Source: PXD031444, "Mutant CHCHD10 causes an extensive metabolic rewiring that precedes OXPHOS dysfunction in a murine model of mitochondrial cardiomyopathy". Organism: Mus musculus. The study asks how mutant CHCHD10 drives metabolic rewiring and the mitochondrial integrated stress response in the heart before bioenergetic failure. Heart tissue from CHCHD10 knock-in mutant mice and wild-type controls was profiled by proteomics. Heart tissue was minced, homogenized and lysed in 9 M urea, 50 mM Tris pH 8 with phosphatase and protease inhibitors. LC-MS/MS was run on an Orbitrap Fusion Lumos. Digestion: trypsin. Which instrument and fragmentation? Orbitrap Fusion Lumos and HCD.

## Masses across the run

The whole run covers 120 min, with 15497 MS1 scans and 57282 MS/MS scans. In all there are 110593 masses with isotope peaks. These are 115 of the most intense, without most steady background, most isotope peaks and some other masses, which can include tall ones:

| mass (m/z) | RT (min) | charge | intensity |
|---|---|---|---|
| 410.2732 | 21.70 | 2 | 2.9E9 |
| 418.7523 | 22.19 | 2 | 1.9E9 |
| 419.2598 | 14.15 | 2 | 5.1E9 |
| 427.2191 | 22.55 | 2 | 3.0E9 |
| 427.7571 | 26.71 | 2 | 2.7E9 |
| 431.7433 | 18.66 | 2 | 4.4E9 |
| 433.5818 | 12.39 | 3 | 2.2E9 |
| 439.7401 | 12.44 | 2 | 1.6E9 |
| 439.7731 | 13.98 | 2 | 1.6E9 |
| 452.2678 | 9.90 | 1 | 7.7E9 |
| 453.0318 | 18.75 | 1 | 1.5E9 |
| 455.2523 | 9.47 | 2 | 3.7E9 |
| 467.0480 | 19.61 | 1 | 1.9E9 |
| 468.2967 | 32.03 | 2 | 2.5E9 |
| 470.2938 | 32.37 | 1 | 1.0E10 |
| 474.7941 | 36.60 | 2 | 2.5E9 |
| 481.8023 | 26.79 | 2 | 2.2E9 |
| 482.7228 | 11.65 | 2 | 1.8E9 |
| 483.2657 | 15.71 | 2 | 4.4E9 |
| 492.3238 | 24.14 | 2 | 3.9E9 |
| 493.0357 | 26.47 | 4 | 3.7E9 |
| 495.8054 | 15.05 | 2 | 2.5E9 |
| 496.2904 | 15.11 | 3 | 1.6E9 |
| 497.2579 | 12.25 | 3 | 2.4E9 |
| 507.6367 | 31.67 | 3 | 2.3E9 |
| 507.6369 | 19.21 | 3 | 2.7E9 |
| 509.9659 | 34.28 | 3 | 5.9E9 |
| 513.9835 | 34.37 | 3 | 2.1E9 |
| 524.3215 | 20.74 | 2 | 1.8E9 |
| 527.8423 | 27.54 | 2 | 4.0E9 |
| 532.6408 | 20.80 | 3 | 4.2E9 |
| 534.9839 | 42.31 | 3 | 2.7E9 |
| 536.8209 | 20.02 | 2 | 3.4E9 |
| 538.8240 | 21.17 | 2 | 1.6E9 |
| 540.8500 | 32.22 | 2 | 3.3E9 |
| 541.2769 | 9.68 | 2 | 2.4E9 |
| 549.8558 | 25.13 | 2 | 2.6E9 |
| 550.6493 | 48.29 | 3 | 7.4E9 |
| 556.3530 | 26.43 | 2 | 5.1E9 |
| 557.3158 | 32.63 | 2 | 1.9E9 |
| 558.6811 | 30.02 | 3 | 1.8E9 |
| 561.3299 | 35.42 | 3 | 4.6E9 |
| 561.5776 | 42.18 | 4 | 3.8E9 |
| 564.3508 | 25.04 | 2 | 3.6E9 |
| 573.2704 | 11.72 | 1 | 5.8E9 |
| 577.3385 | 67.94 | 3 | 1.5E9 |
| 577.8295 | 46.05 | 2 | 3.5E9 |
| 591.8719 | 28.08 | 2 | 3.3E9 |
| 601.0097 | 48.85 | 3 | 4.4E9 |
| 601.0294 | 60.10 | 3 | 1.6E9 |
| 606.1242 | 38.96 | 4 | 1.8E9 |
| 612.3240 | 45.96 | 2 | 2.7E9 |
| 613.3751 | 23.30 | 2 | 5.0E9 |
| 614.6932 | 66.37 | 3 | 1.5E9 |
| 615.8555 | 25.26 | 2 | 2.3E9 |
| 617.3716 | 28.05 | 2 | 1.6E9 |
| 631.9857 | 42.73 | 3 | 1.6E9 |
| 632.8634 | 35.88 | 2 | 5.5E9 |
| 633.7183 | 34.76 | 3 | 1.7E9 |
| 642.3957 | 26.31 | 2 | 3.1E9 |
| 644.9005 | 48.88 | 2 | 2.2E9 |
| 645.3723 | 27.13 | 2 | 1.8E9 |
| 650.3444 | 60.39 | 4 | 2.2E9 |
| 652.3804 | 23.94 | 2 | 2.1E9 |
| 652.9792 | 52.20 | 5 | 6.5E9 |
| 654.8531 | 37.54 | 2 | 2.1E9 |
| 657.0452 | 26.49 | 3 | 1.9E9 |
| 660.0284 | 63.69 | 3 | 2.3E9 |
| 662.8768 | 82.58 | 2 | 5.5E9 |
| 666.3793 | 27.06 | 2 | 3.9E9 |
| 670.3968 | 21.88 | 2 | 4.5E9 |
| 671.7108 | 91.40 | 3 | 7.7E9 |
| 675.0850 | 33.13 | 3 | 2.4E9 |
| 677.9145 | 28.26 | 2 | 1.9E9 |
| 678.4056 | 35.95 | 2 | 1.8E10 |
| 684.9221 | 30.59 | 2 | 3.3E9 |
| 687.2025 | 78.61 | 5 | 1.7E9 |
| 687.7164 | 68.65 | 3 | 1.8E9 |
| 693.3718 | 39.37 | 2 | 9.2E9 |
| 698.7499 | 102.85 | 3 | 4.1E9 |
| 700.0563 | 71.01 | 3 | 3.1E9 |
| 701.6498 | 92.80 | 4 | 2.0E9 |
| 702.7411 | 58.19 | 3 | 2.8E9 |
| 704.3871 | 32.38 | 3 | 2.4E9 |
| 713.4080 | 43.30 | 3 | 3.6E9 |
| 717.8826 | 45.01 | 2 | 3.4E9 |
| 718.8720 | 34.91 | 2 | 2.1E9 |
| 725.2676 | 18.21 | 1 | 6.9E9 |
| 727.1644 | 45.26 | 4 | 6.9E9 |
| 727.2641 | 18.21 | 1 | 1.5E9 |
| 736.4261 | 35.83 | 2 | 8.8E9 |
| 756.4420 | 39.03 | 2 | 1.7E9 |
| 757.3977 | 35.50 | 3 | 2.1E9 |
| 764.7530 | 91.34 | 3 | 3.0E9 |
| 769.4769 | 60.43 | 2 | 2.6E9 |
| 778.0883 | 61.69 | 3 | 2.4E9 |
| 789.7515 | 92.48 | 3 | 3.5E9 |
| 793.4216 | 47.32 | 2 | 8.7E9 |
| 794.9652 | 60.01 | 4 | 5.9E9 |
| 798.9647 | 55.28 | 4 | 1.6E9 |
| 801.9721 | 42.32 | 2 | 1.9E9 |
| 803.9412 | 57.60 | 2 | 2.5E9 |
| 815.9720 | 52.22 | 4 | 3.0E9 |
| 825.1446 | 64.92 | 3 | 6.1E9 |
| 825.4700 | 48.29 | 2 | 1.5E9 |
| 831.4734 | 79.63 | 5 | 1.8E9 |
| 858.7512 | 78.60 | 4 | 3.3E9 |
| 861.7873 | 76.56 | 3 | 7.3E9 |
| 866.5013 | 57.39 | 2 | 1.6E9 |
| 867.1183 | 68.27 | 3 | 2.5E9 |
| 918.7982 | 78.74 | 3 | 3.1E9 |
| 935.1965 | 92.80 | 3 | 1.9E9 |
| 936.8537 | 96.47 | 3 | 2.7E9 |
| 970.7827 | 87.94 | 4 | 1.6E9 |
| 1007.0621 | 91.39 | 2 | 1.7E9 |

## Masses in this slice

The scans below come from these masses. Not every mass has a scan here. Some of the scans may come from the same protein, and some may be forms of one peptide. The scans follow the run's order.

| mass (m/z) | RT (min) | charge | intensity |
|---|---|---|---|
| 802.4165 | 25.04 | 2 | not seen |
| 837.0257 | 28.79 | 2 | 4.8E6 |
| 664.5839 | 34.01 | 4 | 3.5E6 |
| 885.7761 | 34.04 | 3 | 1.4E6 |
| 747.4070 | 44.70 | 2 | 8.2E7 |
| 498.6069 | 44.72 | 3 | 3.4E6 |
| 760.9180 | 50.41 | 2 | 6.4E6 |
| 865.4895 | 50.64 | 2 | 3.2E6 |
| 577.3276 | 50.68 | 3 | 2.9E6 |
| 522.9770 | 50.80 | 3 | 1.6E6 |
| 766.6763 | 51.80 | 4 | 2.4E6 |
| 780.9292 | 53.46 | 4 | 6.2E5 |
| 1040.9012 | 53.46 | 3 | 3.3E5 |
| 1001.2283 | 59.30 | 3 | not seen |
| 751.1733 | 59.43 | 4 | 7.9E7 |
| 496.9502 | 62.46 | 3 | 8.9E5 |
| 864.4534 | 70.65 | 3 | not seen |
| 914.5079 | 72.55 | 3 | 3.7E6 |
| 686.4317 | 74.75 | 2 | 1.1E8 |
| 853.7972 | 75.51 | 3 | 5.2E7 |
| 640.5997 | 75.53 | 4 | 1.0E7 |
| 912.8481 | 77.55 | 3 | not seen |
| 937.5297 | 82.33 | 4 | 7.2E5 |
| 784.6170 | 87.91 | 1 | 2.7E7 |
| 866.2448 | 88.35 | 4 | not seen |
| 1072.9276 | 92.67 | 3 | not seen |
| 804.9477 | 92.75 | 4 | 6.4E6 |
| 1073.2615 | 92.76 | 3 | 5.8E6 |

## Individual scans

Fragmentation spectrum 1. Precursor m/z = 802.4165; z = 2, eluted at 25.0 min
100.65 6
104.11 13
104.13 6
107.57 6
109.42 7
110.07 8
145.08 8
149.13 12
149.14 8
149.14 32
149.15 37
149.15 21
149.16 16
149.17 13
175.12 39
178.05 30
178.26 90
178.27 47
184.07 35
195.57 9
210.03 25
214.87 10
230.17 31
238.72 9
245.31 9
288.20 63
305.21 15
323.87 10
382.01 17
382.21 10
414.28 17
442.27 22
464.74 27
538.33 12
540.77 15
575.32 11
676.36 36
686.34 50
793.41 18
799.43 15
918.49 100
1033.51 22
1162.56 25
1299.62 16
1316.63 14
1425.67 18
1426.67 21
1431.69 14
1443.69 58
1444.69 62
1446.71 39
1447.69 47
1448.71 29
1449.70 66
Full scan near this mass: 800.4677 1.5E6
Labelled peaks: 175.12 is y1 +R | 288.20 is y2 +L | 575.32 is y5 +SAE | 676.36 is y6 +T | 918.49 is y8 +LE | 1033.51 is y9 +D | 1162.56 is y10 +E | 442.27 is b1 +[TMTpro]-H | 686.34 is b3 +ED | 799.43 is b4 +L | 464.74 is b5^2+ +E | 1316.63 is b9 | 414.28 is a1 | 793.41 is p-18^2+ | 110.07 is imm H | 305.21 is tag ion
Call: [TMTpro]-HEDLETSAELR
Chance of being right: 0.99
Source protein: Titin (Ttn, A2ASS6)

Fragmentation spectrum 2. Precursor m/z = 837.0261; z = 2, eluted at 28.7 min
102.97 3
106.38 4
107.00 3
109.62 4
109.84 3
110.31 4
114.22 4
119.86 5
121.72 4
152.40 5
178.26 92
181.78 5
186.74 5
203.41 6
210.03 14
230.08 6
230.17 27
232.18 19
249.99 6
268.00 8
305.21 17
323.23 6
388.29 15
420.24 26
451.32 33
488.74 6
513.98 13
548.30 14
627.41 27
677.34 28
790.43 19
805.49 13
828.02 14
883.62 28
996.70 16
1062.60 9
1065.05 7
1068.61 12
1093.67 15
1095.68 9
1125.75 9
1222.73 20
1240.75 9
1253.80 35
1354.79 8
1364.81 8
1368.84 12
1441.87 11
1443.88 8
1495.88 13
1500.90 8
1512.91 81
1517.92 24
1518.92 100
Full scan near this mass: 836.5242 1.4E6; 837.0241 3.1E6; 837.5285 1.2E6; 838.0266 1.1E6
Labelled peaks: 451.32 is y1 +K[TMTpro] | 883.62 is y2 +K[TMTpro] | 996.70 is y3 +I | 1125.75 is y4 +E | 1253.80 is y6 +GA | 627.41 is y6^2+ | 420.24 is b1 +[TMTpro]-D | 548.30 is b3 +GA | 677.34 is b4 +E | 790.43 is b5 +I | 1222.73 is b6 +K[TMTpro] | 828.02 is p-18^2+ | 305.21 is tag ion
Call: [TMTpro]-DGAEIK[TMTpro]K[TMTpro]
Chance of being right: 0.95
Source protein: Titin (Ttn, A2ASS6)

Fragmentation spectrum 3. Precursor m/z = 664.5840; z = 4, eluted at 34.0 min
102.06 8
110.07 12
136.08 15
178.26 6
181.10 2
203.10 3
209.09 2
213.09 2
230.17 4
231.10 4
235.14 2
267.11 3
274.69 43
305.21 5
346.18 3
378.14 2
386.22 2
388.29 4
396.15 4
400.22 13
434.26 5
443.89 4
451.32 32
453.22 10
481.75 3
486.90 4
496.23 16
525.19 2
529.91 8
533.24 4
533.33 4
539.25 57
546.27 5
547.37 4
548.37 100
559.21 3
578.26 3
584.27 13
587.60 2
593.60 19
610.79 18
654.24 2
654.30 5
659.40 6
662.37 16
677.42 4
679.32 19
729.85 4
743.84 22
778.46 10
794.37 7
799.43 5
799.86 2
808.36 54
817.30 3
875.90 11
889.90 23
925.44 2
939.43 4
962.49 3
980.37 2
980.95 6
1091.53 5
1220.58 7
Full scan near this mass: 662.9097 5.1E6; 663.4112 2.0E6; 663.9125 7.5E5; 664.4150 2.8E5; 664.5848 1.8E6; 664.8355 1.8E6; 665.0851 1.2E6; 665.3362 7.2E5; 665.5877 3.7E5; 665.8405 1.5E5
Labelled peaks: 451.32 is y1 +K[TMTpro] | 548.37 is y2 +P | 274.69 is y2^2+ | 677.42 is y3 +E | 778.46 is y4 +T | 434.26 is b1 +[TMTpro]-E | 533.33 is b2 +V | 662.37 is b3 +E | 799.43 is b4 +H | 400.22 is b4^2+ | 962.49 is b5 +Y | 481.75 is b5^2+ | 1091.53 is b6 +E | 546.27 is b6^2+ | 1220.58 is b7 +E | 610.79 is b7^2+ | 679.32 is b8^2+ +H | 453.22 is b8^3+ | 743.84 is b9^2+ +E | 496.23 is b9^3+ | 808.36 is b10^2+ +E | 539.25 is b10^3+ | 889.90 is b11^2+ +Y | 593.60 is b11^3+ | 939.43 is b12^2+ +V | 659.40 is y3-18 | 980.95 is b13-18^2+ | 203.10 is internal TE-28 | 213.09 is internal TE-18 | 231.10 is internal TE | 267.11 is internal EH | 378.14 is internal EEH-18 | 396.15 is internal EEH | 525.19 is internal EEHE | 559.21 is internal EHYE | 102.06 is imm E | 110.07 is imm H | 136.08 is imm Y | 305.21 is tag ion
Call: [TMTpro]-EVEHYEEHEEYVTEPK[TMTpro]
Chance of being right: 0.99
Source protein: Titin (Ttn, A2ASS6)

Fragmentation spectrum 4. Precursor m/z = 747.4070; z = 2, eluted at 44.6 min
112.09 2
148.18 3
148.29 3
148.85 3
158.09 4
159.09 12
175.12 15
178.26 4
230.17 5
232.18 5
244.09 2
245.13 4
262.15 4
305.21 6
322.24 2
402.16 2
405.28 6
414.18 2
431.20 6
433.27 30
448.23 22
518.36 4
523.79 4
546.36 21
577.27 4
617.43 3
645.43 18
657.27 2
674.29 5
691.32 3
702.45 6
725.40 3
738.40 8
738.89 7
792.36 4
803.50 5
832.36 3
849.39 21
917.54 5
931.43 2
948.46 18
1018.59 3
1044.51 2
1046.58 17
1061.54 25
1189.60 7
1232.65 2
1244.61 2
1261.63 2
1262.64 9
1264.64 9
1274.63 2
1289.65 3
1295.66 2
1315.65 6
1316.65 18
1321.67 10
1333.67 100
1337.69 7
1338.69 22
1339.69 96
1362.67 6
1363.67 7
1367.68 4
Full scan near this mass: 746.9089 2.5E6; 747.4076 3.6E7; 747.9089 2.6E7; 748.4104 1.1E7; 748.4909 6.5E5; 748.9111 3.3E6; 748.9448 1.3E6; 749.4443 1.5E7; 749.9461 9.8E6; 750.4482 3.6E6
Labelled peaks: 175.12 is y1 +R | 262.15 is y2 +S | 448.23 is y3 +W | 577.27 is y4 +E | 691.32 is y5 +N | 792.36 is y6 +T | 849.39 is y7 +G | 948.46 is y8 +V | 1061.54 is y9 +L | 433.27 is b1 +[TMTpro]-Q | 546.36 is b2 +L | 645.43 is b3 +V | 702.45 is b4 +G | 803.50 is b5 +T | 917.54 is b6 +N | 1046.58 is b7 +E | 158.09 is y1-17 | 245.13 is y2-17 | 431.20 is y3-17 | 674.29 is y5-17 | 832.36 is y7-17 | 931.43 is y8-17 | 1044.51 is y9-17 | 405.28 is a1 | 518.36 is a2 | 617.43 is a3 | 1018.59 is a7 | 738.40 is p-18^2+ | 738.89 is p-17^2+ | 244.09 is internal NE | 402.16 is internal GTNE | 112.09 is imm R-17 | 159.09 is imm W | 305.21 is tag ion
Call: [TMTpro]-QLVGTNEWSR
Chance of being right: 0.99
Source protein: Titin (Ttn, A2ASS6)

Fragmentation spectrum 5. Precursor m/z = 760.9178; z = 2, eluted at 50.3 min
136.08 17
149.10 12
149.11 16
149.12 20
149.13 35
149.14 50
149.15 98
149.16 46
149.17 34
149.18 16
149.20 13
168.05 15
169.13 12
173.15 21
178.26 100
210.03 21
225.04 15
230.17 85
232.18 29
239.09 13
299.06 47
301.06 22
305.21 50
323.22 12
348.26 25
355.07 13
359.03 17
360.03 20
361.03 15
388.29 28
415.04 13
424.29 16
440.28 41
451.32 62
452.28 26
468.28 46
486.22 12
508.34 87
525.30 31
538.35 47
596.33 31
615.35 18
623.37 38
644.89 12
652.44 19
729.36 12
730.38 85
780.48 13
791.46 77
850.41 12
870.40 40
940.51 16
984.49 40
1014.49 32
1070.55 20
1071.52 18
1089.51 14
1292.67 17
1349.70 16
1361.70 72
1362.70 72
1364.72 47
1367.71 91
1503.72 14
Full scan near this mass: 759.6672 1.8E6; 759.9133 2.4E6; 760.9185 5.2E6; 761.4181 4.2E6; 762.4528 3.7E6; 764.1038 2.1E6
Labelled peaks: 451.32 is y1 +K[TMTpro] | 538.35 is y2 +S | 780.48 is y4 +EI | 940.51 is y5 +C[Carbamidomethyl] | 452.28 is b1 +[TMTpro]-F | 870.40 is b4 +EC[Carbamidomethyl]E | 424.29 is a1 | 305.21 is tag ion
Call: [TMTpro]-FEC[Carbamidomethyl]EISK[TMTpro]
Chance of being right: 0.90
Source protein: Titin (Ttn, A2ASS6)

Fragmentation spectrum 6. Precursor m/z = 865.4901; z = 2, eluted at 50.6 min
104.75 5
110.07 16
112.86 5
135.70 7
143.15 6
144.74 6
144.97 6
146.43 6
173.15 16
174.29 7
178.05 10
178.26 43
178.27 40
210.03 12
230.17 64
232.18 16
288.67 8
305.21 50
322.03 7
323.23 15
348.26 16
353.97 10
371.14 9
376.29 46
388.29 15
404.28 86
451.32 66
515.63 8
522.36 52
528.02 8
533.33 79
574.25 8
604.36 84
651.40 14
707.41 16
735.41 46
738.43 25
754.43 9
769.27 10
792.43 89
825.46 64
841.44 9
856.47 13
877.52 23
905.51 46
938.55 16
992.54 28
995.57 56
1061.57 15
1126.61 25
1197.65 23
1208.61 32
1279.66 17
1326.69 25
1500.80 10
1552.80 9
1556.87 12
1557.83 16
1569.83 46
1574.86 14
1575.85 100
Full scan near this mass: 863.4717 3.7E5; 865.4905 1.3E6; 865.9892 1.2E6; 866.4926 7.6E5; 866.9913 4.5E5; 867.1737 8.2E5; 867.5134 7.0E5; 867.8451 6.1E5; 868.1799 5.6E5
Labelled peaks: 451.32 is y1 +K[TMTpro] | 522.36 is y2 +A | 651.40 is y3 +E | 738.43 is y4 +S | 825.46 is y5 +S | 938.55 is y6 +I | 995.57 is y7 +G | 1126.61 is y8 +M | 1197.65 is y9 +A | 1326.69 is y10 +E | 404.28 is b1 +[TMTpro]-V | 533.33 is b2 +E | 604.36 is b3 +A | 735.41 is b4 +M | 792.43 is b5 +G | 905.51 is b6 +I | 992.54 is b7 +S | 1208.61 is b9 +SE | 1279.66 is b10 +A | 1061.57 is b8-18 | 376.29 is a1 | 707.41 is a4 | 877.52 is a6 | 856.47 is p-18^2+ | 305.21 is tag ion
Call: [TMTpro]-VEAMGISSEAK[TMTpro]
Chance of being right: 0.99
Source protein: Titin (Ttn, A2ASS6)

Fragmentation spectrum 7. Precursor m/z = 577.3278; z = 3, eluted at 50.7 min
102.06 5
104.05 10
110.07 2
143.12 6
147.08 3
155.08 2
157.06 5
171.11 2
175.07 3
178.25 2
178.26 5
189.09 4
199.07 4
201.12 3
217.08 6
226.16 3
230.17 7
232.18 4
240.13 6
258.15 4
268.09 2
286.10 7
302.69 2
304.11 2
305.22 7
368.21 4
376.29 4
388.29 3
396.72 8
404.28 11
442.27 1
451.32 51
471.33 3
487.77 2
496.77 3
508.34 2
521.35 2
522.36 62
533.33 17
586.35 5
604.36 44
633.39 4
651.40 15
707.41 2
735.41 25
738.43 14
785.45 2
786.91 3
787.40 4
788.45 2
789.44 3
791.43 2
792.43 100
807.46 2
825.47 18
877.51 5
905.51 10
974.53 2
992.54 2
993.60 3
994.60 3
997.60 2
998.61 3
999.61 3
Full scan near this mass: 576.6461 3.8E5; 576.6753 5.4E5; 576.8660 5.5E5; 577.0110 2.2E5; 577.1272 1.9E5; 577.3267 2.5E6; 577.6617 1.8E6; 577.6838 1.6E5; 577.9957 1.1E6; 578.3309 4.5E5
The same neutral mass as scan 6, in a different charge state and at about the same time. Shared peaks include scan 6's b5, b6, b7, y1, y2, y3, y4 and y5.
Labelled peaks: 451.32 is y1 +K[TMTpro] | 226.16 is y1^2+ | 522.36 is y2 +A | 651.40 is y3 +E | 738.43 is y4 +S | 825.47 is y5 +S | 404.28 is b1 +[TMTpro]-V | 533.33 is b2 +E | 604.36 is b3 +A | 735.41 is b4 +M | 792.43 is b5 +G | 905.51 is b6 +I | 992.54 is b7 +S | 633.39 is y3-18 | 807.46 is y5-18 | 586.35 is b3-18 | 974.53 is b7-18 | 376.29 is a1 | 707.41 is a4 | 877.51 is a6 | 143.12 is internal GI-28 | 147.08 is internal SS-28 | 157.06 is internal SS-18 | 171.11 is internal GI | 175.07 is internal SS | 189.09 is internal SE-28 | 199.07 is internal SE-18 | 201.12 is internal IS | 217.08 is internal SE | 240.13 is internal GIS-18 | 258.15 is internal GIS | 286.10 is internal SSE-18 | 304.11 is internal SSE | 102.06 is imm E | 104.05 is imm M | 305.22 is tag ion
Call: [TMTpro]-VEAMGISSEAK[TMTpro]
Chance of being right: 0.99
Source protein: Titin (Ttn, A2ASS6)

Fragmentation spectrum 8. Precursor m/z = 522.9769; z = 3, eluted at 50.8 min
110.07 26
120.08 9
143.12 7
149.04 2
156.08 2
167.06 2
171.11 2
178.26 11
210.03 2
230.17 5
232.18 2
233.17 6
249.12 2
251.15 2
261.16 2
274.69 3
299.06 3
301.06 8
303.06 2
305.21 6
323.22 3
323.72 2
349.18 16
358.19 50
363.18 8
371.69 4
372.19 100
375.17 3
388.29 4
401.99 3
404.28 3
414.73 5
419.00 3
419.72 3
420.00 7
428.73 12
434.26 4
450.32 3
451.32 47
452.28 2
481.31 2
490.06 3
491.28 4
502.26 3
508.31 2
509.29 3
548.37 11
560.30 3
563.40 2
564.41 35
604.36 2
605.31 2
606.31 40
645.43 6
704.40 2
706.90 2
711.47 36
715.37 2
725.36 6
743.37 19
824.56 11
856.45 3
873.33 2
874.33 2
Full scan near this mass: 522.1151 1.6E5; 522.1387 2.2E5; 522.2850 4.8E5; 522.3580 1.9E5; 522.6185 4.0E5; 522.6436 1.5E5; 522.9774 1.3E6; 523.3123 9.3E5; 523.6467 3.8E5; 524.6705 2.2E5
Labelled peaks: 451.32 is y1 +K[TMTpro] | 564.41 is y2 +L | 711.47 is y3 +F | 824.56 is y4 +L | 481.31 is y5^2+ +H | 434.26 is b1 +[TMTpro]-E | 491.28 is b2 +G | 606.31 is b3 +N[Deamidated] | 743.37 is b4 +H | 372.19 is b4^2+ | 856.45 is b5 +L | 428.73 is b5^2+ | 502.26 is b6^2+ +F | 725.36 is b4-18 | 363.18 is b4-18^2+ | 419.72 is b5-18^2+ | 715.37 is a4 | 233.17 is internal LF-28 | 251.15 is internal HL | 261.16 is internal LF | 110.07 is imm H | 120.08 is imm F | 305.21 is tag ion
Call: [TMTpro]-EGN[Deamidated]HLFLK[TMTpro]
Chance of being right: 0.99
Source protein: Titin (Ttn, A2ASS6)

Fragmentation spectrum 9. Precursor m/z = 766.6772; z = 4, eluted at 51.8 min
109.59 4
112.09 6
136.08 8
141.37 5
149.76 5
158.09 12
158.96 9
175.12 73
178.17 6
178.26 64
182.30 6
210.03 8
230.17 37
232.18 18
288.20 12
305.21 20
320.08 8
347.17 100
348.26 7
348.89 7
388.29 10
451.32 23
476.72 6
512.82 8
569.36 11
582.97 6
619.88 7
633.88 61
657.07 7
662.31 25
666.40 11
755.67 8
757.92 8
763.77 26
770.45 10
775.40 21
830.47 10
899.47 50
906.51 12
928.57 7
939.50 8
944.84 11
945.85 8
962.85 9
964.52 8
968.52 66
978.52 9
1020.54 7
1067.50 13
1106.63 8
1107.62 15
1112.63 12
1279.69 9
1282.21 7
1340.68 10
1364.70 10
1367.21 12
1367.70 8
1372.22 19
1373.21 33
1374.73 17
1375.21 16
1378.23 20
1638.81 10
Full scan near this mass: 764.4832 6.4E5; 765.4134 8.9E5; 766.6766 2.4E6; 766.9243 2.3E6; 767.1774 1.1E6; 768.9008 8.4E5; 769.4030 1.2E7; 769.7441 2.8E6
Labelled peaks: 175.12 is y1 +R | 347.17 is y3 +GD | 662.31 is y6 +SID | 775.40 is y7 +I | 1067.50 is y9 +YE | 899.47 is y13^2+ | 1020.54 is y15^2+ +LE | 512.82 is b4^2+ | 569.36 is b5^2+ +L | 633.88 is b6^2+ +E | 666.40 is b10^3+ | 763.77 is b12^3+ +YE | 830.47 is b14^3+ +IS | 906.51 is b16^3+ +ID | 158.09 is y1-17 | 112.09 is imm R-17 | 136.08 is imm Y | 305.21 is tag ion
Call: [TMTpro]-GTEK[TMTpro]LEPSNK[TMTpro]YEISIDGDR
Chance of being right: 0.99
Source protein: Titin (Ttn, A2ASS6)

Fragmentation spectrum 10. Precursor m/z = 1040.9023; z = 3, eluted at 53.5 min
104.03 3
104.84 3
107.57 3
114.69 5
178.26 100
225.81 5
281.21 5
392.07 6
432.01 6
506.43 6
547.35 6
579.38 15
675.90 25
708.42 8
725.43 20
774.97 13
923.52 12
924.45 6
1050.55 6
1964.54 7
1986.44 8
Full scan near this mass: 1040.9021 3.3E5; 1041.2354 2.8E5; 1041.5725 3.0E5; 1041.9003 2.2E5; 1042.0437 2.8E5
Labelled peaks: 579.38 is y3 +GAK[TMTpro] | 708.42 is y4 +E | 923.52 is y6 +NT | 547.35 is b4^2+ | 675.90 is b6^2+ +QE | 725.43 is b7^2+ +V | 774.97 is b8^2+ +V
Call: [TMTpro]-VK[TMTpro]EQQEVVFNC[Carbamidomethyl]EVNTEGAK[TMTpro]
Chance of being right: 0.90
Source protein: Titin (Ttn, A2ASS6)

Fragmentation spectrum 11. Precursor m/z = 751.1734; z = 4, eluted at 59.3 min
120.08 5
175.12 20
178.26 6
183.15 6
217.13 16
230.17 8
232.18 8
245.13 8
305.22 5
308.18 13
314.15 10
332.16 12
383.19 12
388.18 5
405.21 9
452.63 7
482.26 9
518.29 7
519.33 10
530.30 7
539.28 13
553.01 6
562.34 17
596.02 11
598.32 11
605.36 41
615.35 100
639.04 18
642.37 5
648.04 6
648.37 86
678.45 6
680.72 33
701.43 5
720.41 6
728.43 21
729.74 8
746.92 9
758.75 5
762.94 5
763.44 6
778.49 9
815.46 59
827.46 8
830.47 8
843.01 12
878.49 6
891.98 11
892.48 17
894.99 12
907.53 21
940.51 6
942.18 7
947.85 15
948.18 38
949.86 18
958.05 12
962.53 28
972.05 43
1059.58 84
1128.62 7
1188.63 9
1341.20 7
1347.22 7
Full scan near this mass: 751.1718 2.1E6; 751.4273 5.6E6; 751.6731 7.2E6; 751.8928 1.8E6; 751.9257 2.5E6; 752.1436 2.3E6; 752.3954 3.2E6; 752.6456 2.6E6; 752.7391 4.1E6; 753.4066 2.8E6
Labelled peaks: 175.12 is y1 +R | 405.21 is y3 +TE | 518.29 is y4 +L | 615.35 is y5 +P | 308.18 is y5^2+ | 728.43 is y6 +L | 815.46 is y7 +S | 962.53 is y8 +F | 1059.58 is y9 +P | 530.30 is y9^2+ | 1188.63 is y10 +E | 678.45 is b4^2+ | 452.63 is b4^3+ | 778.49 is b6^2+ +AE | 519.33 is b6^3+ | 843.01 is b7^2+ +E | 562.34 is b7^3+ | 907.53 is b8^2+ +E | 605.36 is b8^3+ | 972.05 is b9^2+ +E | 648.37 is b9^3+ | 680.72 is b10^3+ +P | 729.74 is b11^3+ +F | 758.75 is b12^3+ +S | 388.18 is y3-17 | 598.32 is y5-17 | 1128.62 is b12-18^2+ | 746.92 is p-17^4+ | 217.13 is internal PF-28 | 245.13 is internal PF | 314.15 is internal PFS-18 | 332.16 is internal PFS | 120.08 is imm F | 305.22 is tag ion
Call: [TMTpro]-K[TMTpro]K[TMTpro]GEAEEEEPFSLPLTER
Chance of being right: 0.99
Source protein: Titin (Ttn, A2ASS6)

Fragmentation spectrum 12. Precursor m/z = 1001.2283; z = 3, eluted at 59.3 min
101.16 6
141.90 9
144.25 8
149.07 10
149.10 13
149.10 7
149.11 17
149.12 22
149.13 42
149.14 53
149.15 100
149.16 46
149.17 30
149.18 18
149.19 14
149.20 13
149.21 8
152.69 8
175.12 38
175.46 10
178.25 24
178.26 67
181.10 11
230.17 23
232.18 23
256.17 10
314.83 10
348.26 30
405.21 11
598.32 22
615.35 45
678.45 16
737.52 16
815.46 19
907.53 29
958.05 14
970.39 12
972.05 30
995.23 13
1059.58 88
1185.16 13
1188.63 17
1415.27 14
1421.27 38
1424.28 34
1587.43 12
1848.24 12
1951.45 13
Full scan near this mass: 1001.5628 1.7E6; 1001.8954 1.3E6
The same neutral mass as scan 11, in a different charge state and at about the same time. The peaks in common include scan 11's b8^2+, b9^2+, y1, y3, y5, y7, y9 and y10.
Labelled peaks: 175.12 is y1 +R | 405.21 is y3 +TE | 615.35 is y5 +PL | 815.46 is y7 +SL | 1059.58 is y9 +PF | 1188.63 is y10 +E | 737.52 is b1 +[TMTpro]-K[TMTpro] | 678.45 is b4^2+ +K[TMTpro]GE | 907.53 is b8^2+ | 972.05 is b9^2+ +E | 598.32 is y5-17 | 1185.16 is b13-18^2+
Call: [TMTpro]-K[TMTpro]K[TMTpro]GEAEEEEPFSLPLTER
Chance of being right: 0.90
Source protein: Titin (Ttn, A2ASS6)

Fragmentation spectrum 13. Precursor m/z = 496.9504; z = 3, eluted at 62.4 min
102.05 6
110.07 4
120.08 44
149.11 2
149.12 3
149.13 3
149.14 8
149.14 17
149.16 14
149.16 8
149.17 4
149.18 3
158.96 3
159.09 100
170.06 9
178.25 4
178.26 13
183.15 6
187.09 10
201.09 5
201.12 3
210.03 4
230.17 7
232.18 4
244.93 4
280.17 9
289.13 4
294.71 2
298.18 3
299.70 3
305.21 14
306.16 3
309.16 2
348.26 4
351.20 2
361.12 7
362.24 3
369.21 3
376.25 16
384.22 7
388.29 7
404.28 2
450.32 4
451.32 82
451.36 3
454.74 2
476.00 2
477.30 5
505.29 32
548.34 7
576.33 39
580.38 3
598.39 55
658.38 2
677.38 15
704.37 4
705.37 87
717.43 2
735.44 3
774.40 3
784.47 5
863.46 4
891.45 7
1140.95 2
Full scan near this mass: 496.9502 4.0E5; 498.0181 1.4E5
Labelled peaks: 451.32 is y1 +K[TMTpro] | 598.39 is y2 +F | 299.70 is y2^2+ | 784.47 is y3 +W | 376.25 is b1 +[TMTpro]-A | 505.29 is b2 +E | 576.33 is b3 +A | 705.37 is b4 +E | 891.45 is b5 +W | 580.38 is y2-18 | 384.22 is y3-17^2+ | 348.26 is a1 | 477.30 is a2 | 548.34 is a3 | 677.38 is a4 | 863.46 is a5 | 201.09 is internal EA | 102.05 is imm E | 120.08 is imm F | 159.09 is imm W | 305.21 is tag ion
Call: [TMTpro]-AEAEWFK[TMTpro]
Chance of being right: 0.99
Source protein: Titin (Ttn, A2ASS6)

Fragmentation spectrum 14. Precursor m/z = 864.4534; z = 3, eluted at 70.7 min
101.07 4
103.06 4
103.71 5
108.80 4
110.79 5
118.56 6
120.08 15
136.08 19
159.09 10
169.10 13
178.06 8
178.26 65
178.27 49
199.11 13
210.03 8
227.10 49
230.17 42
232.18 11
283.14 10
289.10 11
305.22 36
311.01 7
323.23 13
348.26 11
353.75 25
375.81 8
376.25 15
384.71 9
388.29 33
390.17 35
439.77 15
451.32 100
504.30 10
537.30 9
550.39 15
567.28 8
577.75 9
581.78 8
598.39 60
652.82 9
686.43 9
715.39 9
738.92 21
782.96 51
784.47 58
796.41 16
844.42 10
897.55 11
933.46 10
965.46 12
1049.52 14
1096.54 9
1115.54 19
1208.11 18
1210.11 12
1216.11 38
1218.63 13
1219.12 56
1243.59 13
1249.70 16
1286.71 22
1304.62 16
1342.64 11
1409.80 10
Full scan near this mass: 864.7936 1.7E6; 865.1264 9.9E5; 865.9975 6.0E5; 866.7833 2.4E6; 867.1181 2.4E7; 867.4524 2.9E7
Labelled peaks: 451.32 is y1 +K[TMTpro] | 550.39 is y2 +V | 353.75 is y3^2+ +R | 439.77 is y5^2+ +GD | 504.30 is y6^2+ +E | 1249.70 is y8 +LE | 738.92 is y10^2+ +QV | 376.25 is b1 +[TMTpro]-A | 796.41 is b4 +TW[Dioxidation]T | 1115.54 is b7 +FGD | 1243.59 is b8 +Q | 1049.52 is y15-17^2+ | 348.26 is a1 | 101.07 is imm Q | 120.08 is imm F | 159.09 is imm W | 305.22 is tag ion
Call: [TMTpro]-ATW[Dioxidation]TFGDQVLEEGDRVK[TMTpro]
Chance of being right: 0.85
Close rivals: another sequence or form (0.15)
Source protein: Titin (Ttn, A2ASS6)

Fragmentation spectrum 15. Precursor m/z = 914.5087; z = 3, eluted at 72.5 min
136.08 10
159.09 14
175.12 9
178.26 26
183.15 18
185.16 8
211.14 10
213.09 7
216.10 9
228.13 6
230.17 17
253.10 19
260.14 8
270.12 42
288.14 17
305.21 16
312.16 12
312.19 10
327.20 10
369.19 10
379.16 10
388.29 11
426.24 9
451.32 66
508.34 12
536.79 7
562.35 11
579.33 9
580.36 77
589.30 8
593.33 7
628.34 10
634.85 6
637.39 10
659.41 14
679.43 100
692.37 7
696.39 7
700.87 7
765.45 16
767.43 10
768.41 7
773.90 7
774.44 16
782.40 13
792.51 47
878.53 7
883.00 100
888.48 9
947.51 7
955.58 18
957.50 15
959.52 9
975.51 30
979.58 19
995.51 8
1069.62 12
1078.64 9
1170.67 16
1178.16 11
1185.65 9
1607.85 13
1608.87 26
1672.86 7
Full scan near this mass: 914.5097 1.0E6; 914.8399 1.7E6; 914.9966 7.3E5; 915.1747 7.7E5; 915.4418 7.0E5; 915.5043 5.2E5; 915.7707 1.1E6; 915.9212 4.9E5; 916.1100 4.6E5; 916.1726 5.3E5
Labelled peaks: 451.32 is y1 +K[TMTpro] | 580.36 is y2 +E | 679.43 is y3 +V | 792.51 is y4 +I | 955.58 is y5 +Y | 1069.62 is y6 +N | 1170.67 is y7 +T | 1178.16 is y16^2+ | 288.14 is b2 +WT | 975.51 is b15^2+ | 562.35 is y2-18 | 270.12 is b2-18 | 369.19 is b3-18 | 260.14 is a2 | 183.15 is internal PI-28 | 211.14 is internal PI | 216.10 is internal TN | 312.19 is internal PIT | 379.16 is internal TNY | 426.24 is internal PITN | 589.30 is internal PITNY | 659.41 is internal PEK[TMTpro] | 774.44 is internal PEK[TMTpro]D | 888.48 is internal PEK[TMTpro]DGG | 136.08 is imm Y | 159.09 is imm W | 305.21 is tag ion
Call: WTVPEK[TMTpro]DGGSPITNYIVEK[TMTpro]
Chance of being right: 0.99
Source protein: Titin (Ttn, A2ASS6)

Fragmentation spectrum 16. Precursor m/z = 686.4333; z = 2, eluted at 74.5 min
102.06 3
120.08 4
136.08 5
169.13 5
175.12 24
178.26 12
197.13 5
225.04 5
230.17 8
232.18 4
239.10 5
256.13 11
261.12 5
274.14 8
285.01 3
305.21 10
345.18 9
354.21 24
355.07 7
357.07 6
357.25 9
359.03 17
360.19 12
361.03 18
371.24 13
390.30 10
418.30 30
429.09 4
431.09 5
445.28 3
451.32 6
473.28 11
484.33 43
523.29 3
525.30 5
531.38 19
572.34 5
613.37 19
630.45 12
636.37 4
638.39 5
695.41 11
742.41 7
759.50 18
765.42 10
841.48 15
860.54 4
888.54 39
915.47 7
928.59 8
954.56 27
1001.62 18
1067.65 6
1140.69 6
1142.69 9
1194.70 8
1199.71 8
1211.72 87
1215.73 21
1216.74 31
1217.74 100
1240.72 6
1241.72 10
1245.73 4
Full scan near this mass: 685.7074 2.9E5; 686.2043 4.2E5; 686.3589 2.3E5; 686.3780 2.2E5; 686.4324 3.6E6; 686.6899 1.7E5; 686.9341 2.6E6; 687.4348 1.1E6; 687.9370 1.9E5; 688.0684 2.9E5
Labelled peaks: 175.12 is y1 +R | 371.24 is y3 +PV | 484.33 is y4 +L | 613.37 is y5 +E | 742.41 is y6 +E | 841.48 is y7 +V | 954.56 is y8 +I | 418.30 is b1 +[TMTpro]-L | 531.38 is b2 +I | 630.45 is b3 +V | 759.50 is b4 +E | 888.54 is b5 +E | 1001.62 is b6 +L | 354.21 is y3-17 | 390.30 is a1 | 860.54 is a5 | 102.06 is imm E | 305.21 is tag ion
Call: [TMTpro]-LIVEELPVR
Chance of being right: 0.99
Source protein: Titin (Ttn, A2ASS6)

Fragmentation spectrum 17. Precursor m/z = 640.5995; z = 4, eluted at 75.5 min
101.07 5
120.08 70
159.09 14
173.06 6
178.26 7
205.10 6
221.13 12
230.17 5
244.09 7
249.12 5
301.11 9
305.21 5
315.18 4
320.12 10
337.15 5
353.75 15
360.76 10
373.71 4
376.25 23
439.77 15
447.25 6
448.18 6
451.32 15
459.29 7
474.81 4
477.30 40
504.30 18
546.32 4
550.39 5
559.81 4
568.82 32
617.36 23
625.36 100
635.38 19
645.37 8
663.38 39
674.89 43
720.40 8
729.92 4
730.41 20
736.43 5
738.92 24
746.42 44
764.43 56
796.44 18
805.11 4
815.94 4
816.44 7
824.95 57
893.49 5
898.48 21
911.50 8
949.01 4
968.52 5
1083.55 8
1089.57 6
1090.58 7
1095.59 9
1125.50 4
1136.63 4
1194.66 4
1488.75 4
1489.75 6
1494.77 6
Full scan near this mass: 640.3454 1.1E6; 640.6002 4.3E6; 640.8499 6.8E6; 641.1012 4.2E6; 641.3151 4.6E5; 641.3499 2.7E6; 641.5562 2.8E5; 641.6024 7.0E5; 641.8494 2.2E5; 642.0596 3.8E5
Compared with scan 14, this peptide measures about 31.97 Da lighter. The peaks in common include scan 14's b1, y1, y2, y3^2+, y5^2+, y6^2+ and y10^2+. Moved by the same mass: that scan's b4 to 764.43, b7 to 1083.55.
Labelled peaks: 451.32 is y1 +K[TMTpro] | 550.39 is y2 +V | 353.75 is y3^2+ +R | 439.77 is y5^2+ +GD | 504.30 is y6^2+ +E | 1136.63 is y7 +E | 568.82 is y7^2+ | 625.36 is y8^2+ +L | 674.89 is y9^2+ +V | 738.92 is y10^2+ +Q | 796.44 is y11^2+ +D | 824.95 is y12^2+ +G | 898.48 is y13^2+ +F | 949.01 is y14^2+ +T | 376.25 is b1 +[TMTpro]-A | 477.30 is b2 +T | 663.38 is b3 +W | 764.43 is b4 +T | 911.50 is b5 +F | 968.52 is b6 +G | 1083.55 is b7 +D | 559.81 is y7-18^2+ | 729.92 is y10-18^2+ | 730.41 is y10-17^2+ | 815.94 is y12-18^2+ | 816.44 is y12-17^2+ | 459.29 is b2-18 | 645.37 is b3-18 | 746.42 is b4-18 | 893.49 is b5-18 | 736.43 is a4 | 173.06 is internal GD | 205.10 is internal FG | 221.13 is internal TF-28 | 244.09 is internal DQ | 249.12 is internal TF | 301.11 is internal GDQ | 320.12 is internal FGD | 448.18 is internal FGDQ | 101.07 is imm Q | 120.08 is imm F | 159.09 is imm W | 305.21 is tag ion
Call: [TMTpro]-ATWTFGDQVLEEGDRVK[TMTpro]
Chance of being right: 0.99
Source protein: Titin (Ttn, A2ASS6)

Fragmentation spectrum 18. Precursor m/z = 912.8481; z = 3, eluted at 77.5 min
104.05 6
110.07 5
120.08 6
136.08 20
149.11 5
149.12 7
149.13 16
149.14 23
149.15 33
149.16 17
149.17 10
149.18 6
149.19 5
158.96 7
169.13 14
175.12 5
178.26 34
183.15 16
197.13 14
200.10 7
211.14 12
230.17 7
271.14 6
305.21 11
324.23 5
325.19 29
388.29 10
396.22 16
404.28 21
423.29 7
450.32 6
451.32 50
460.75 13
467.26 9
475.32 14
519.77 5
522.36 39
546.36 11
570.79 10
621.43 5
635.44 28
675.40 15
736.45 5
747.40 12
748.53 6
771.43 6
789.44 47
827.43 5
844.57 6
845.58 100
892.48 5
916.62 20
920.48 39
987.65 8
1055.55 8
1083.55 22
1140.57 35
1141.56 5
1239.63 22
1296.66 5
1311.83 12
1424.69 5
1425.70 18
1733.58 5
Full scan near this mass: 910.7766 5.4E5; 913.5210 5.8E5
Labelled peaks: 451.32 is y1 +K[TMTpro] | 522.36 is y2 +A | 635.44 is y3 +I | 748.53 is y4 +I | 845.58 is y5 +P | 423.29 is y5^2+ | 916.62 is y6 +A | 987.65 is y7 +A | 1311.83 is y10 +PVQ | 404.28 is b1 +[TMTpro]-V | 475.32 is b2 +A | 546.36 is b3 +A | 675.40 is b4 +E | 789.44 is b5 +N | 920.48 is b6 +M | 1083.55 is b7 +Y | 1140.57 is b8 +G | 1239.63 is b9 +V | 1296.66 is b10 +G | 1425.70 is b11 +E | 771.43 is b5-18 | 1055.55 is a7 | 169.13 is internal PV-28 | 183.15 is internal PI-28 | 197.13 is internal PV | 200.10 is internal QA | 211.14 is internal PI | 271.14 is internal QAA | 324.23 is internal PII | 325.19 is internal PVQ | 396.22 is internal PVQA | 467.26 is internal PVQAA | 104.05 is imm M | 136.08 is imm Y | 305.21 is tag ion
Call: [TMTpro]-VAAENMYGVGEPVQAAPIIAK[TMTpro]
Chance of being right: 0.99
Source protein: Titin (Ttn, A2ASS6)

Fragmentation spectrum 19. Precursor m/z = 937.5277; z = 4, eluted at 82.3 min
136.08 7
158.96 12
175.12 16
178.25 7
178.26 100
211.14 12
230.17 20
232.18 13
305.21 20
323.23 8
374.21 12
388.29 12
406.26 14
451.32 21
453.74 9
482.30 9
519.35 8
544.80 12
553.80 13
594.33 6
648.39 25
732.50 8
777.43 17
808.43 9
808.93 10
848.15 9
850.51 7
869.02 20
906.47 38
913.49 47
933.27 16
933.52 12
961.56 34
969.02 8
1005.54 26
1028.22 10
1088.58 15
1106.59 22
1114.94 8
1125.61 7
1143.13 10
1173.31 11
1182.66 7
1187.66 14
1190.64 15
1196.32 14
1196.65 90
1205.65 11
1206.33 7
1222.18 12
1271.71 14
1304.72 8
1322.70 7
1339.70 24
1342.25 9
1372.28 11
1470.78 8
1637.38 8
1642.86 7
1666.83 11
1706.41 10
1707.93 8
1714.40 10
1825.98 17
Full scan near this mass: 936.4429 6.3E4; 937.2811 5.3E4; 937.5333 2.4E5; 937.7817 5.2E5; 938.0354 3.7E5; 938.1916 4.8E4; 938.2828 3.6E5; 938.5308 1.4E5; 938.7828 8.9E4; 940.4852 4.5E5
Labelled peaks: 175.12 is y1 +R | 850.51 is y4 +NK[TMTpro]E | 482.30 is y5^2+ +L | 1339.70 is y8 +SC[Carbamidomethyl]E | 808.43 is y10^2+ +YL | 1825.98 is y12 +PL | 913.49 is y12^2+ | 1222.18 is y15^2+ +K[TMTpro]GQ | 1271.71 is y16^2+ +V | 848.15 is y16^3+ | 406.26 is b1 +[TMTpro]-T | 519.35 is b2 +L | 648.39 is b3 +E | 777.43 is b4 +E | 906.47 is b5 +E | 1005.54 is b6 +V | 1106.59 is b7 +T | 1205.65 is b8 +V | 1304.72 is b9 +V | 869.02 is b10^2+ +K[TMTpro] | 961.56 is b12^2+ +GQ | 969.02 is y13-17^2+ | 1088.58 is b7-18 | 1187.66 is b8-18 | 933.27 is p-17^4+ | 211.14 is internal PL | 374.21 is internal PLY | 732.50 is internal TVVK[TMTpro] | 136.08 is imm Y | 305.21 is tag ion | 808.93 is y10^2+ iso1 | 933.52 is p-17^4+ iso1
Call: [TMTpro]-TLEEEVTVVK[TMTpro]GQPLYLSC[Carbamidomethyl]ELNK[TMTpro]ER
Chance of being right: 0.99
Source protein: Titin (Ttn, A2ASS6)

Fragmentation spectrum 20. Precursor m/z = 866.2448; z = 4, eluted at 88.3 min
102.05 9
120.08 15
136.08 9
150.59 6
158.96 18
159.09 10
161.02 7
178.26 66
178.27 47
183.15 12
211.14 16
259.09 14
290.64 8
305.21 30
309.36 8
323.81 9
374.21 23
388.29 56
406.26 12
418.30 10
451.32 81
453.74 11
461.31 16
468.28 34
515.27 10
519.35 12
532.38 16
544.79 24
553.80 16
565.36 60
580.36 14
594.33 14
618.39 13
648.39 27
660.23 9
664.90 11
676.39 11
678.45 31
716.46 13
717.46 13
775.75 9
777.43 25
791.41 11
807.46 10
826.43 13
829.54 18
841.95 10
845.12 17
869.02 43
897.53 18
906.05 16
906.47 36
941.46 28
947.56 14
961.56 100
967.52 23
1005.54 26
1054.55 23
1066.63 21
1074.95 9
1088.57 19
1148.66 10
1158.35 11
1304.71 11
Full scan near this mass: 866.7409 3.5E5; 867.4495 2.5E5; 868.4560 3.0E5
Compared with scan 19, the neutral mass is about 285.13 Da lighter. The peaks in common include scan 19's b2, b3, b4, b5, b6, b9, b10^2+ and b12^2+. Moved by the same mass: that scan's y8 to 1054.55 (y6 here).
Labelled peaks: 451.32 is y1 +K[TMTpro] | 565.36 is y2 +N | 678.45 is y3 +L | 967.52 is y5 +C[Carbamidomethyl]E | 1054.55 is y6 +S | 406.26 is b1 +[TMTpro]-T | 519.35 is b2 +L | 648.39 is b3 +E | 777.43 is b4 +E | 906.47 is b5 +E | 1005.54 is b6 +V | 1304.71 is b9 +TVV | 869.02 is b10^2+ +K[TMTpro] | 897.53 is b11^2+ +G | 961.56 is b12^2+ +Q | 1066.63 is b14^2+ +PL | 1088.57 is b7-18 | 183.15 is internal PL-28 | 211.14 is internal PL | 259.09 is internal EE | 374.21 is internal PLY | 618.39 is internal K[TMTpro]GQ | 717.46 is internal VK[TMTpro]GQ | 102.05 is imm E | 136.08 is imm Y | 305.21 is tag ion
Call: [TMTpro]-TLEEEVTVVK[TMTpro]GQPLYLSC[Carbamidomethyl]ELNK[TMTpro]
Chance of being right: 0.99
Source protein: Titin (Ttn, A2ASS6)

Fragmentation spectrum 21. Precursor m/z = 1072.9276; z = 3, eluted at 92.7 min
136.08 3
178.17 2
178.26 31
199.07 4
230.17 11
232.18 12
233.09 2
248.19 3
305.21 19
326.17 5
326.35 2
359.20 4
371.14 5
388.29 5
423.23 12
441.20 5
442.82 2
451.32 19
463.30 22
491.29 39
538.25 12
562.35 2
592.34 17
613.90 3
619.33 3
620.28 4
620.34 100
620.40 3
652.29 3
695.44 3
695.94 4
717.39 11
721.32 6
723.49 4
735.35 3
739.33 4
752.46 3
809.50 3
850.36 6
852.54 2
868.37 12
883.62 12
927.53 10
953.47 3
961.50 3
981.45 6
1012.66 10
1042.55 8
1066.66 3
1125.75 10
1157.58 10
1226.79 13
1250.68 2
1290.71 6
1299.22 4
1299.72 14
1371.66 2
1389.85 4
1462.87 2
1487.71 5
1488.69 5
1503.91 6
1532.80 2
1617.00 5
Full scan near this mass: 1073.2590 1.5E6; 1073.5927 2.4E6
Labelled peaks: 451.32 is y1 +K[TMTpro] | 883.62 is y2 +K[TMTpro] | 1012.66 is y3 +E | 1125.75 is y4 +L | 1226.79 is y5 +T | 613.90 is y5^2+ | 1389.85 is y6 +Y | 695.44 is y6^2+ | 1503.91 is y7 +N | 752.46 is y7^2+ | 1617.00 is y8 +I | 1250.68 is y17^2+ | 1299.22 is y18^2+ +P | 491.29 is b1 +[TMTpro]-W | 620.34 is b2 +E | 717.39 is b3 +P | 927.53 is b5 +PL | 1042.55 is b6 +D | 1157.58 is b7 +D | 1487.71 is b11 | 1290.71 is y18-17^2+ | 463.30 is a1 | 592.34 is a2 | 326.17 is internal PLD | 423.23 is internal PPLD | 441.20 is internal PLDD | 538.25 is internal PPLDD | 562.35 is internal EK[TMTpro] | 136.08 is imm Y | 305.21 is tag ion | 695.94 is y6^2+ iso1
Call: [TMTpro]-WEPPLDDGGSEIINYTLEK[TMTpro]K[TMTpro]
Chance of being right: 0.99
Source protein: Titin (Ttn, A2ASS6)

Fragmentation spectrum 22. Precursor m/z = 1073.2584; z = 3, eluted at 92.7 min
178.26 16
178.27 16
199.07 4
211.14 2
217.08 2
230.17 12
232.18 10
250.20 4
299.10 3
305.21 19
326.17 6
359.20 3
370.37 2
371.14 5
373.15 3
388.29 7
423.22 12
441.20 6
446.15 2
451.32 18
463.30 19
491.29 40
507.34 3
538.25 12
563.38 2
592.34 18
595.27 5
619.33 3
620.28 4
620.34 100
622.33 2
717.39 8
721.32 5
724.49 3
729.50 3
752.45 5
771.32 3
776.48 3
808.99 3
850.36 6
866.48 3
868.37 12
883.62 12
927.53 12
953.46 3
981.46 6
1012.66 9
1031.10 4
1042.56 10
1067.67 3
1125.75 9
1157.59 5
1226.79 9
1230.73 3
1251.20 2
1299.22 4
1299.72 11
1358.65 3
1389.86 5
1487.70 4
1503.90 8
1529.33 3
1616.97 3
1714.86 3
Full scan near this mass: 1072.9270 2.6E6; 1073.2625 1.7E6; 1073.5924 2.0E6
Labelled peaks: 451.32 is y1 +K[TMTpro] | 883.62 is y2 +K[TMTpro] | 1012.66 is y3 +E | 1125.75 is y4 +L | 563.38 is y4^2+ | 1226.79 is y5 +T | 1389.86 is y6 +Y | 1503.90 is y7 +N | 752.45 is y7^2+ | 1616.97 is y8 +I | 808.99 is y8^2+ | 1299.22 is y18^2+ | 866.48 is y18^3+ | 491.29 is b1 +[TMTpro]-W | 620.34 is b2 +E | 717.39 is b3 +P | 927.53 is b5 +PL | 1042.56 is b6 +D | 1157.59 is b7 +D | 1358.65 is b10 +GGS | 1487.70 is b11 +E | 463.30 is a1 | 592.34 is a2 | 199.07 is internal SE-18 | 211.14 is internal PL | 217.08 is internal SE | 326.17 is internal PLD | 423.22 is internal PPLD | 441.20 is internal PLDD | 538.25 is internal PPLDD | 595.27 is internal PPLDDG | 776.48 is internal TLEK[TMTpro] | 305.21 is tag ion | 1299.72 is y18^2+ iso1
Call: [TMTpro]-WEPPLDDGGSEIINYTLEK[TMTpro]K[TMTpro] picked at isotope +1
Chance of being right: 0.99
Source protein: Titin (Ttn, A2ASS6)

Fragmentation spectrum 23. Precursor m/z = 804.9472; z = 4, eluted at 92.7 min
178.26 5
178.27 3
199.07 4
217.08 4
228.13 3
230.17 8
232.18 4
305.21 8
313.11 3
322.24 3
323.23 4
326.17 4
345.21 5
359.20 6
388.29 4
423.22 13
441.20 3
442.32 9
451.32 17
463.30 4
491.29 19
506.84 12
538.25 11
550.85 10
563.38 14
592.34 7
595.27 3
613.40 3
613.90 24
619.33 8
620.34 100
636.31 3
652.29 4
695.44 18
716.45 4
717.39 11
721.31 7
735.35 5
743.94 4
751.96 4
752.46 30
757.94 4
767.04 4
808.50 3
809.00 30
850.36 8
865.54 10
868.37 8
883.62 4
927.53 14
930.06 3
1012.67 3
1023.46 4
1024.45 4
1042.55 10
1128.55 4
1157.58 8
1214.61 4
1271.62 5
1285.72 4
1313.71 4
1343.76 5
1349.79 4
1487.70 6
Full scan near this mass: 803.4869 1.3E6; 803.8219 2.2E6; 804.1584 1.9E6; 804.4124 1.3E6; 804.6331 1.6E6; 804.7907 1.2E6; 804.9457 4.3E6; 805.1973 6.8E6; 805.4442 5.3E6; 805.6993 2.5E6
Same neutral mass as scan 21, at another charge and at about the same time. The peaks in common include scan 21's b7, b11, y1, y2, y3, y5^2+, y6^2+ and y7^2+.
Labelled peaks: 451.32 is y1 +K[TMTpro] | 883.62 is y2 +K[TMTpro] | 442.32 is y2^2+ | 1012.67 is y3 +E | 506.84 is y3^2+ | 563.38 is y4^2+ +L | 613.90 is y5^2+ +T | 695.44 is y6^2+ +Y | 752.46 is y7^2+ +N | 809.00 is y8^2+ +I | 865.54 is y9^2+ +I | 930.06 is y10^2+ +E | 491.29 is b1 +[TMTpro]-W | 620.34 is b2 +E | 717.39 is b3 +P | 927.53 is b5 +PL | 1042.55 is b6 +D | 1157.58 is b7 +D | 1214.61 is b8 +G | 1271.62 is b9 +G | 1487.70 is b11 +SE | 743.94 is y7-17^2+ | 463.30 is a1 | 592.34 is a2 | 199.07 is internal SE-18 | 217.08 is internal SE | 228.13 is internal IN | 326.17 is internal PLD | 423.22 is internal PPLD | 441.20 is internal PLDD | 538.25 is internal PPLDD | 595.27 is internal PPLDDG | 305.21 is tag ion
Call: [TMTpro]-WEPPLDDGGSEIINYTLEK[TMTpro]K[TMTpro]
Chance of being right: 0.99
Source protein: Titin (Ttn, A2ASS6)

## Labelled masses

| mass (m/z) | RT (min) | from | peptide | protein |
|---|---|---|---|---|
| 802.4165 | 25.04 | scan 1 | [TMTpro]-HEDLETSAELR | Ttn |
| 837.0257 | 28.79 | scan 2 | [TMTpro]-DGAEIK[TMTpro]K[TMTpro] | Ttn |
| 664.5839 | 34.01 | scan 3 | [TMTpro]-EVEHYEEHEEYVTEPK[TMTpro] | Ttn |
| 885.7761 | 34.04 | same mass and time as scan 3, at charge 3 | [TMTpro]-EVEHYEEHEEYVTEPK[TMTpro] | Ttn |
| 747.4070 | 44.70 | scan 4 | [TMTpro]-QLVGTNEWSR | Ttn |
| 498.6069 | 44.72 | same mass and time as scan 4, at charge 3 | [TMTpro]-QLVGTNEWSR | Ttn |
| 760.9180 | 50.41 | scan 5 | [TMTpro]-FEC[Carbamidomethyl]EISK[TMTpro] | Ttn |
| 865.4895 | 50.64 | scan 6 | [TMTpro]-VEAMGISSEAK[TMTpro] | Ttn |
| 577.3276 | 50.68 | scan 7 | [TMTpro]-VEAMGISSEAK[TMTpro] | Ttn |
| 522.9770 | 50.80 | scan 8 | [TMTpro]-EGN[Deamidated]HLFLK[TMTpro] | Ttn |
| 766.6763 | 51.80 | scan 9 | [TMTpro]-GTEK[TMTpro]LEPSNK[TMTpro]YEISIDGDR | Ttn |
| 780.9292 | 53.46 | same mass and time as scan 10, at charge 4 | [TMTpro]-VK[TMTpro]EQQEVVFNC[Carbamidomethyl]EVNTEGAK[TMTpro] | Ttn |
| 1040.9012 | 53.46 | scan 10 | [TMTpro]-VK[TMTpro]EQQEVVFNC[Carbamidomethyl]EVNTEGAK[TMTpro] | Ttn |
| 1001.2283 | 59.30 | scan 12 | [TMTpro]-K[TMTpro]K[TMTpro]GEAEEEEPFSLPLTER | Ttn |
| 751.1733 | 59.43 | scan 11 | [TMTpro]-K[TMTpro]K[TMTpro]GEAEEEEPFSLPLTER | Ttn |
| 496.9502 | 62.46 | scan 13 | [TMTpro]-AEAEWFK[TMTpro] | Ttn |
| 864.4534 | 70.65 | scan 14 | [TMTpro]-ATW[Dioxidation]TFGDQVLEEGDRVK[TMTpro] | Ttn |
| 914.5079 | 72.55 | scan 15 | WTVPEK[TMTpro]DGGSPITNYIVEK[TMTpro] | Ttn |
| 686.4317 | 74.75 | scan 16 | [TMTpro]-LIVEELPVR | Ttn |
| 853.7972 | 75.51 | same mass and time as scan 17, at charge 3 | [TMTpro]-ATWTFGDQVLEEGDRVK[TMTpro] | Ttn |
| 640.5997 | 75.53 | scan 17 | [TMTpro]-ATWTFGDQVLEEGDRVK[TMTpro] | Ttn |
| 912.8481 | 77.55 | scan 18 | [TMTpro]-VAAENMYGVGEPVQAAPIIAK[TMTpro] | Ttn |
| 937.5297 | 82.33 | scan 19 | [TMTpro]-TLEEEVTVVK[TMTpro]GQPLYLSC[Carbamidomethyl]ELNK[TMTpro]ER | Ttn |
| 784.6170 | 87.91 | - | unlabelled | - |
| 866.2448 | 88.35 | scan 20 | [TMTpro]-TLEEEVTVVK[TMTpro]GQPLYLSC[Carbamidomethyl]ELNK[TMTpro] | Ttn |
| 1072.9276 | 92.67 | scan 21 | [TMTpro]-WEPPLDDGGSEIINYTLEK[TMTpro]K[TMTpro] | Ttn |
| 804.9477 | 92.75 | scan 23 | [TMTpro]-WEPPLDDGGSEIINYTLEK[TMTpro]K[TMTpro] | Ttn |
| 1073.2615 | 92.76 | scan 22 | [TMTpro]-WEPPLDDGGSEIINYTLEK[TMTpro]K[TMTpro] picked at isotope +1 | Ttn |

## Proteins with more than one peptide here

- Scans 1, 2, 3, 4, 5, 6, 7, 8, 9, 10, 11, 12, 13, 14, 15, 16, 17, 18, 19, 20, 21, 22 and 23: 18 peptides of Titin (Ttn, A2ASS6). These scans cover residues 9581-9599, 9706-9716, 10649-10664, 12994-13002, 13006-13029, 13147-13154, 13789-13799, 14182-14188, 14198-14204, 14440-14458, 14818-14824, 15215-15231, 15646-15666, 15893-15911, 16525-16542, 16611-16630 and 16830-16839 of its 35213 residues.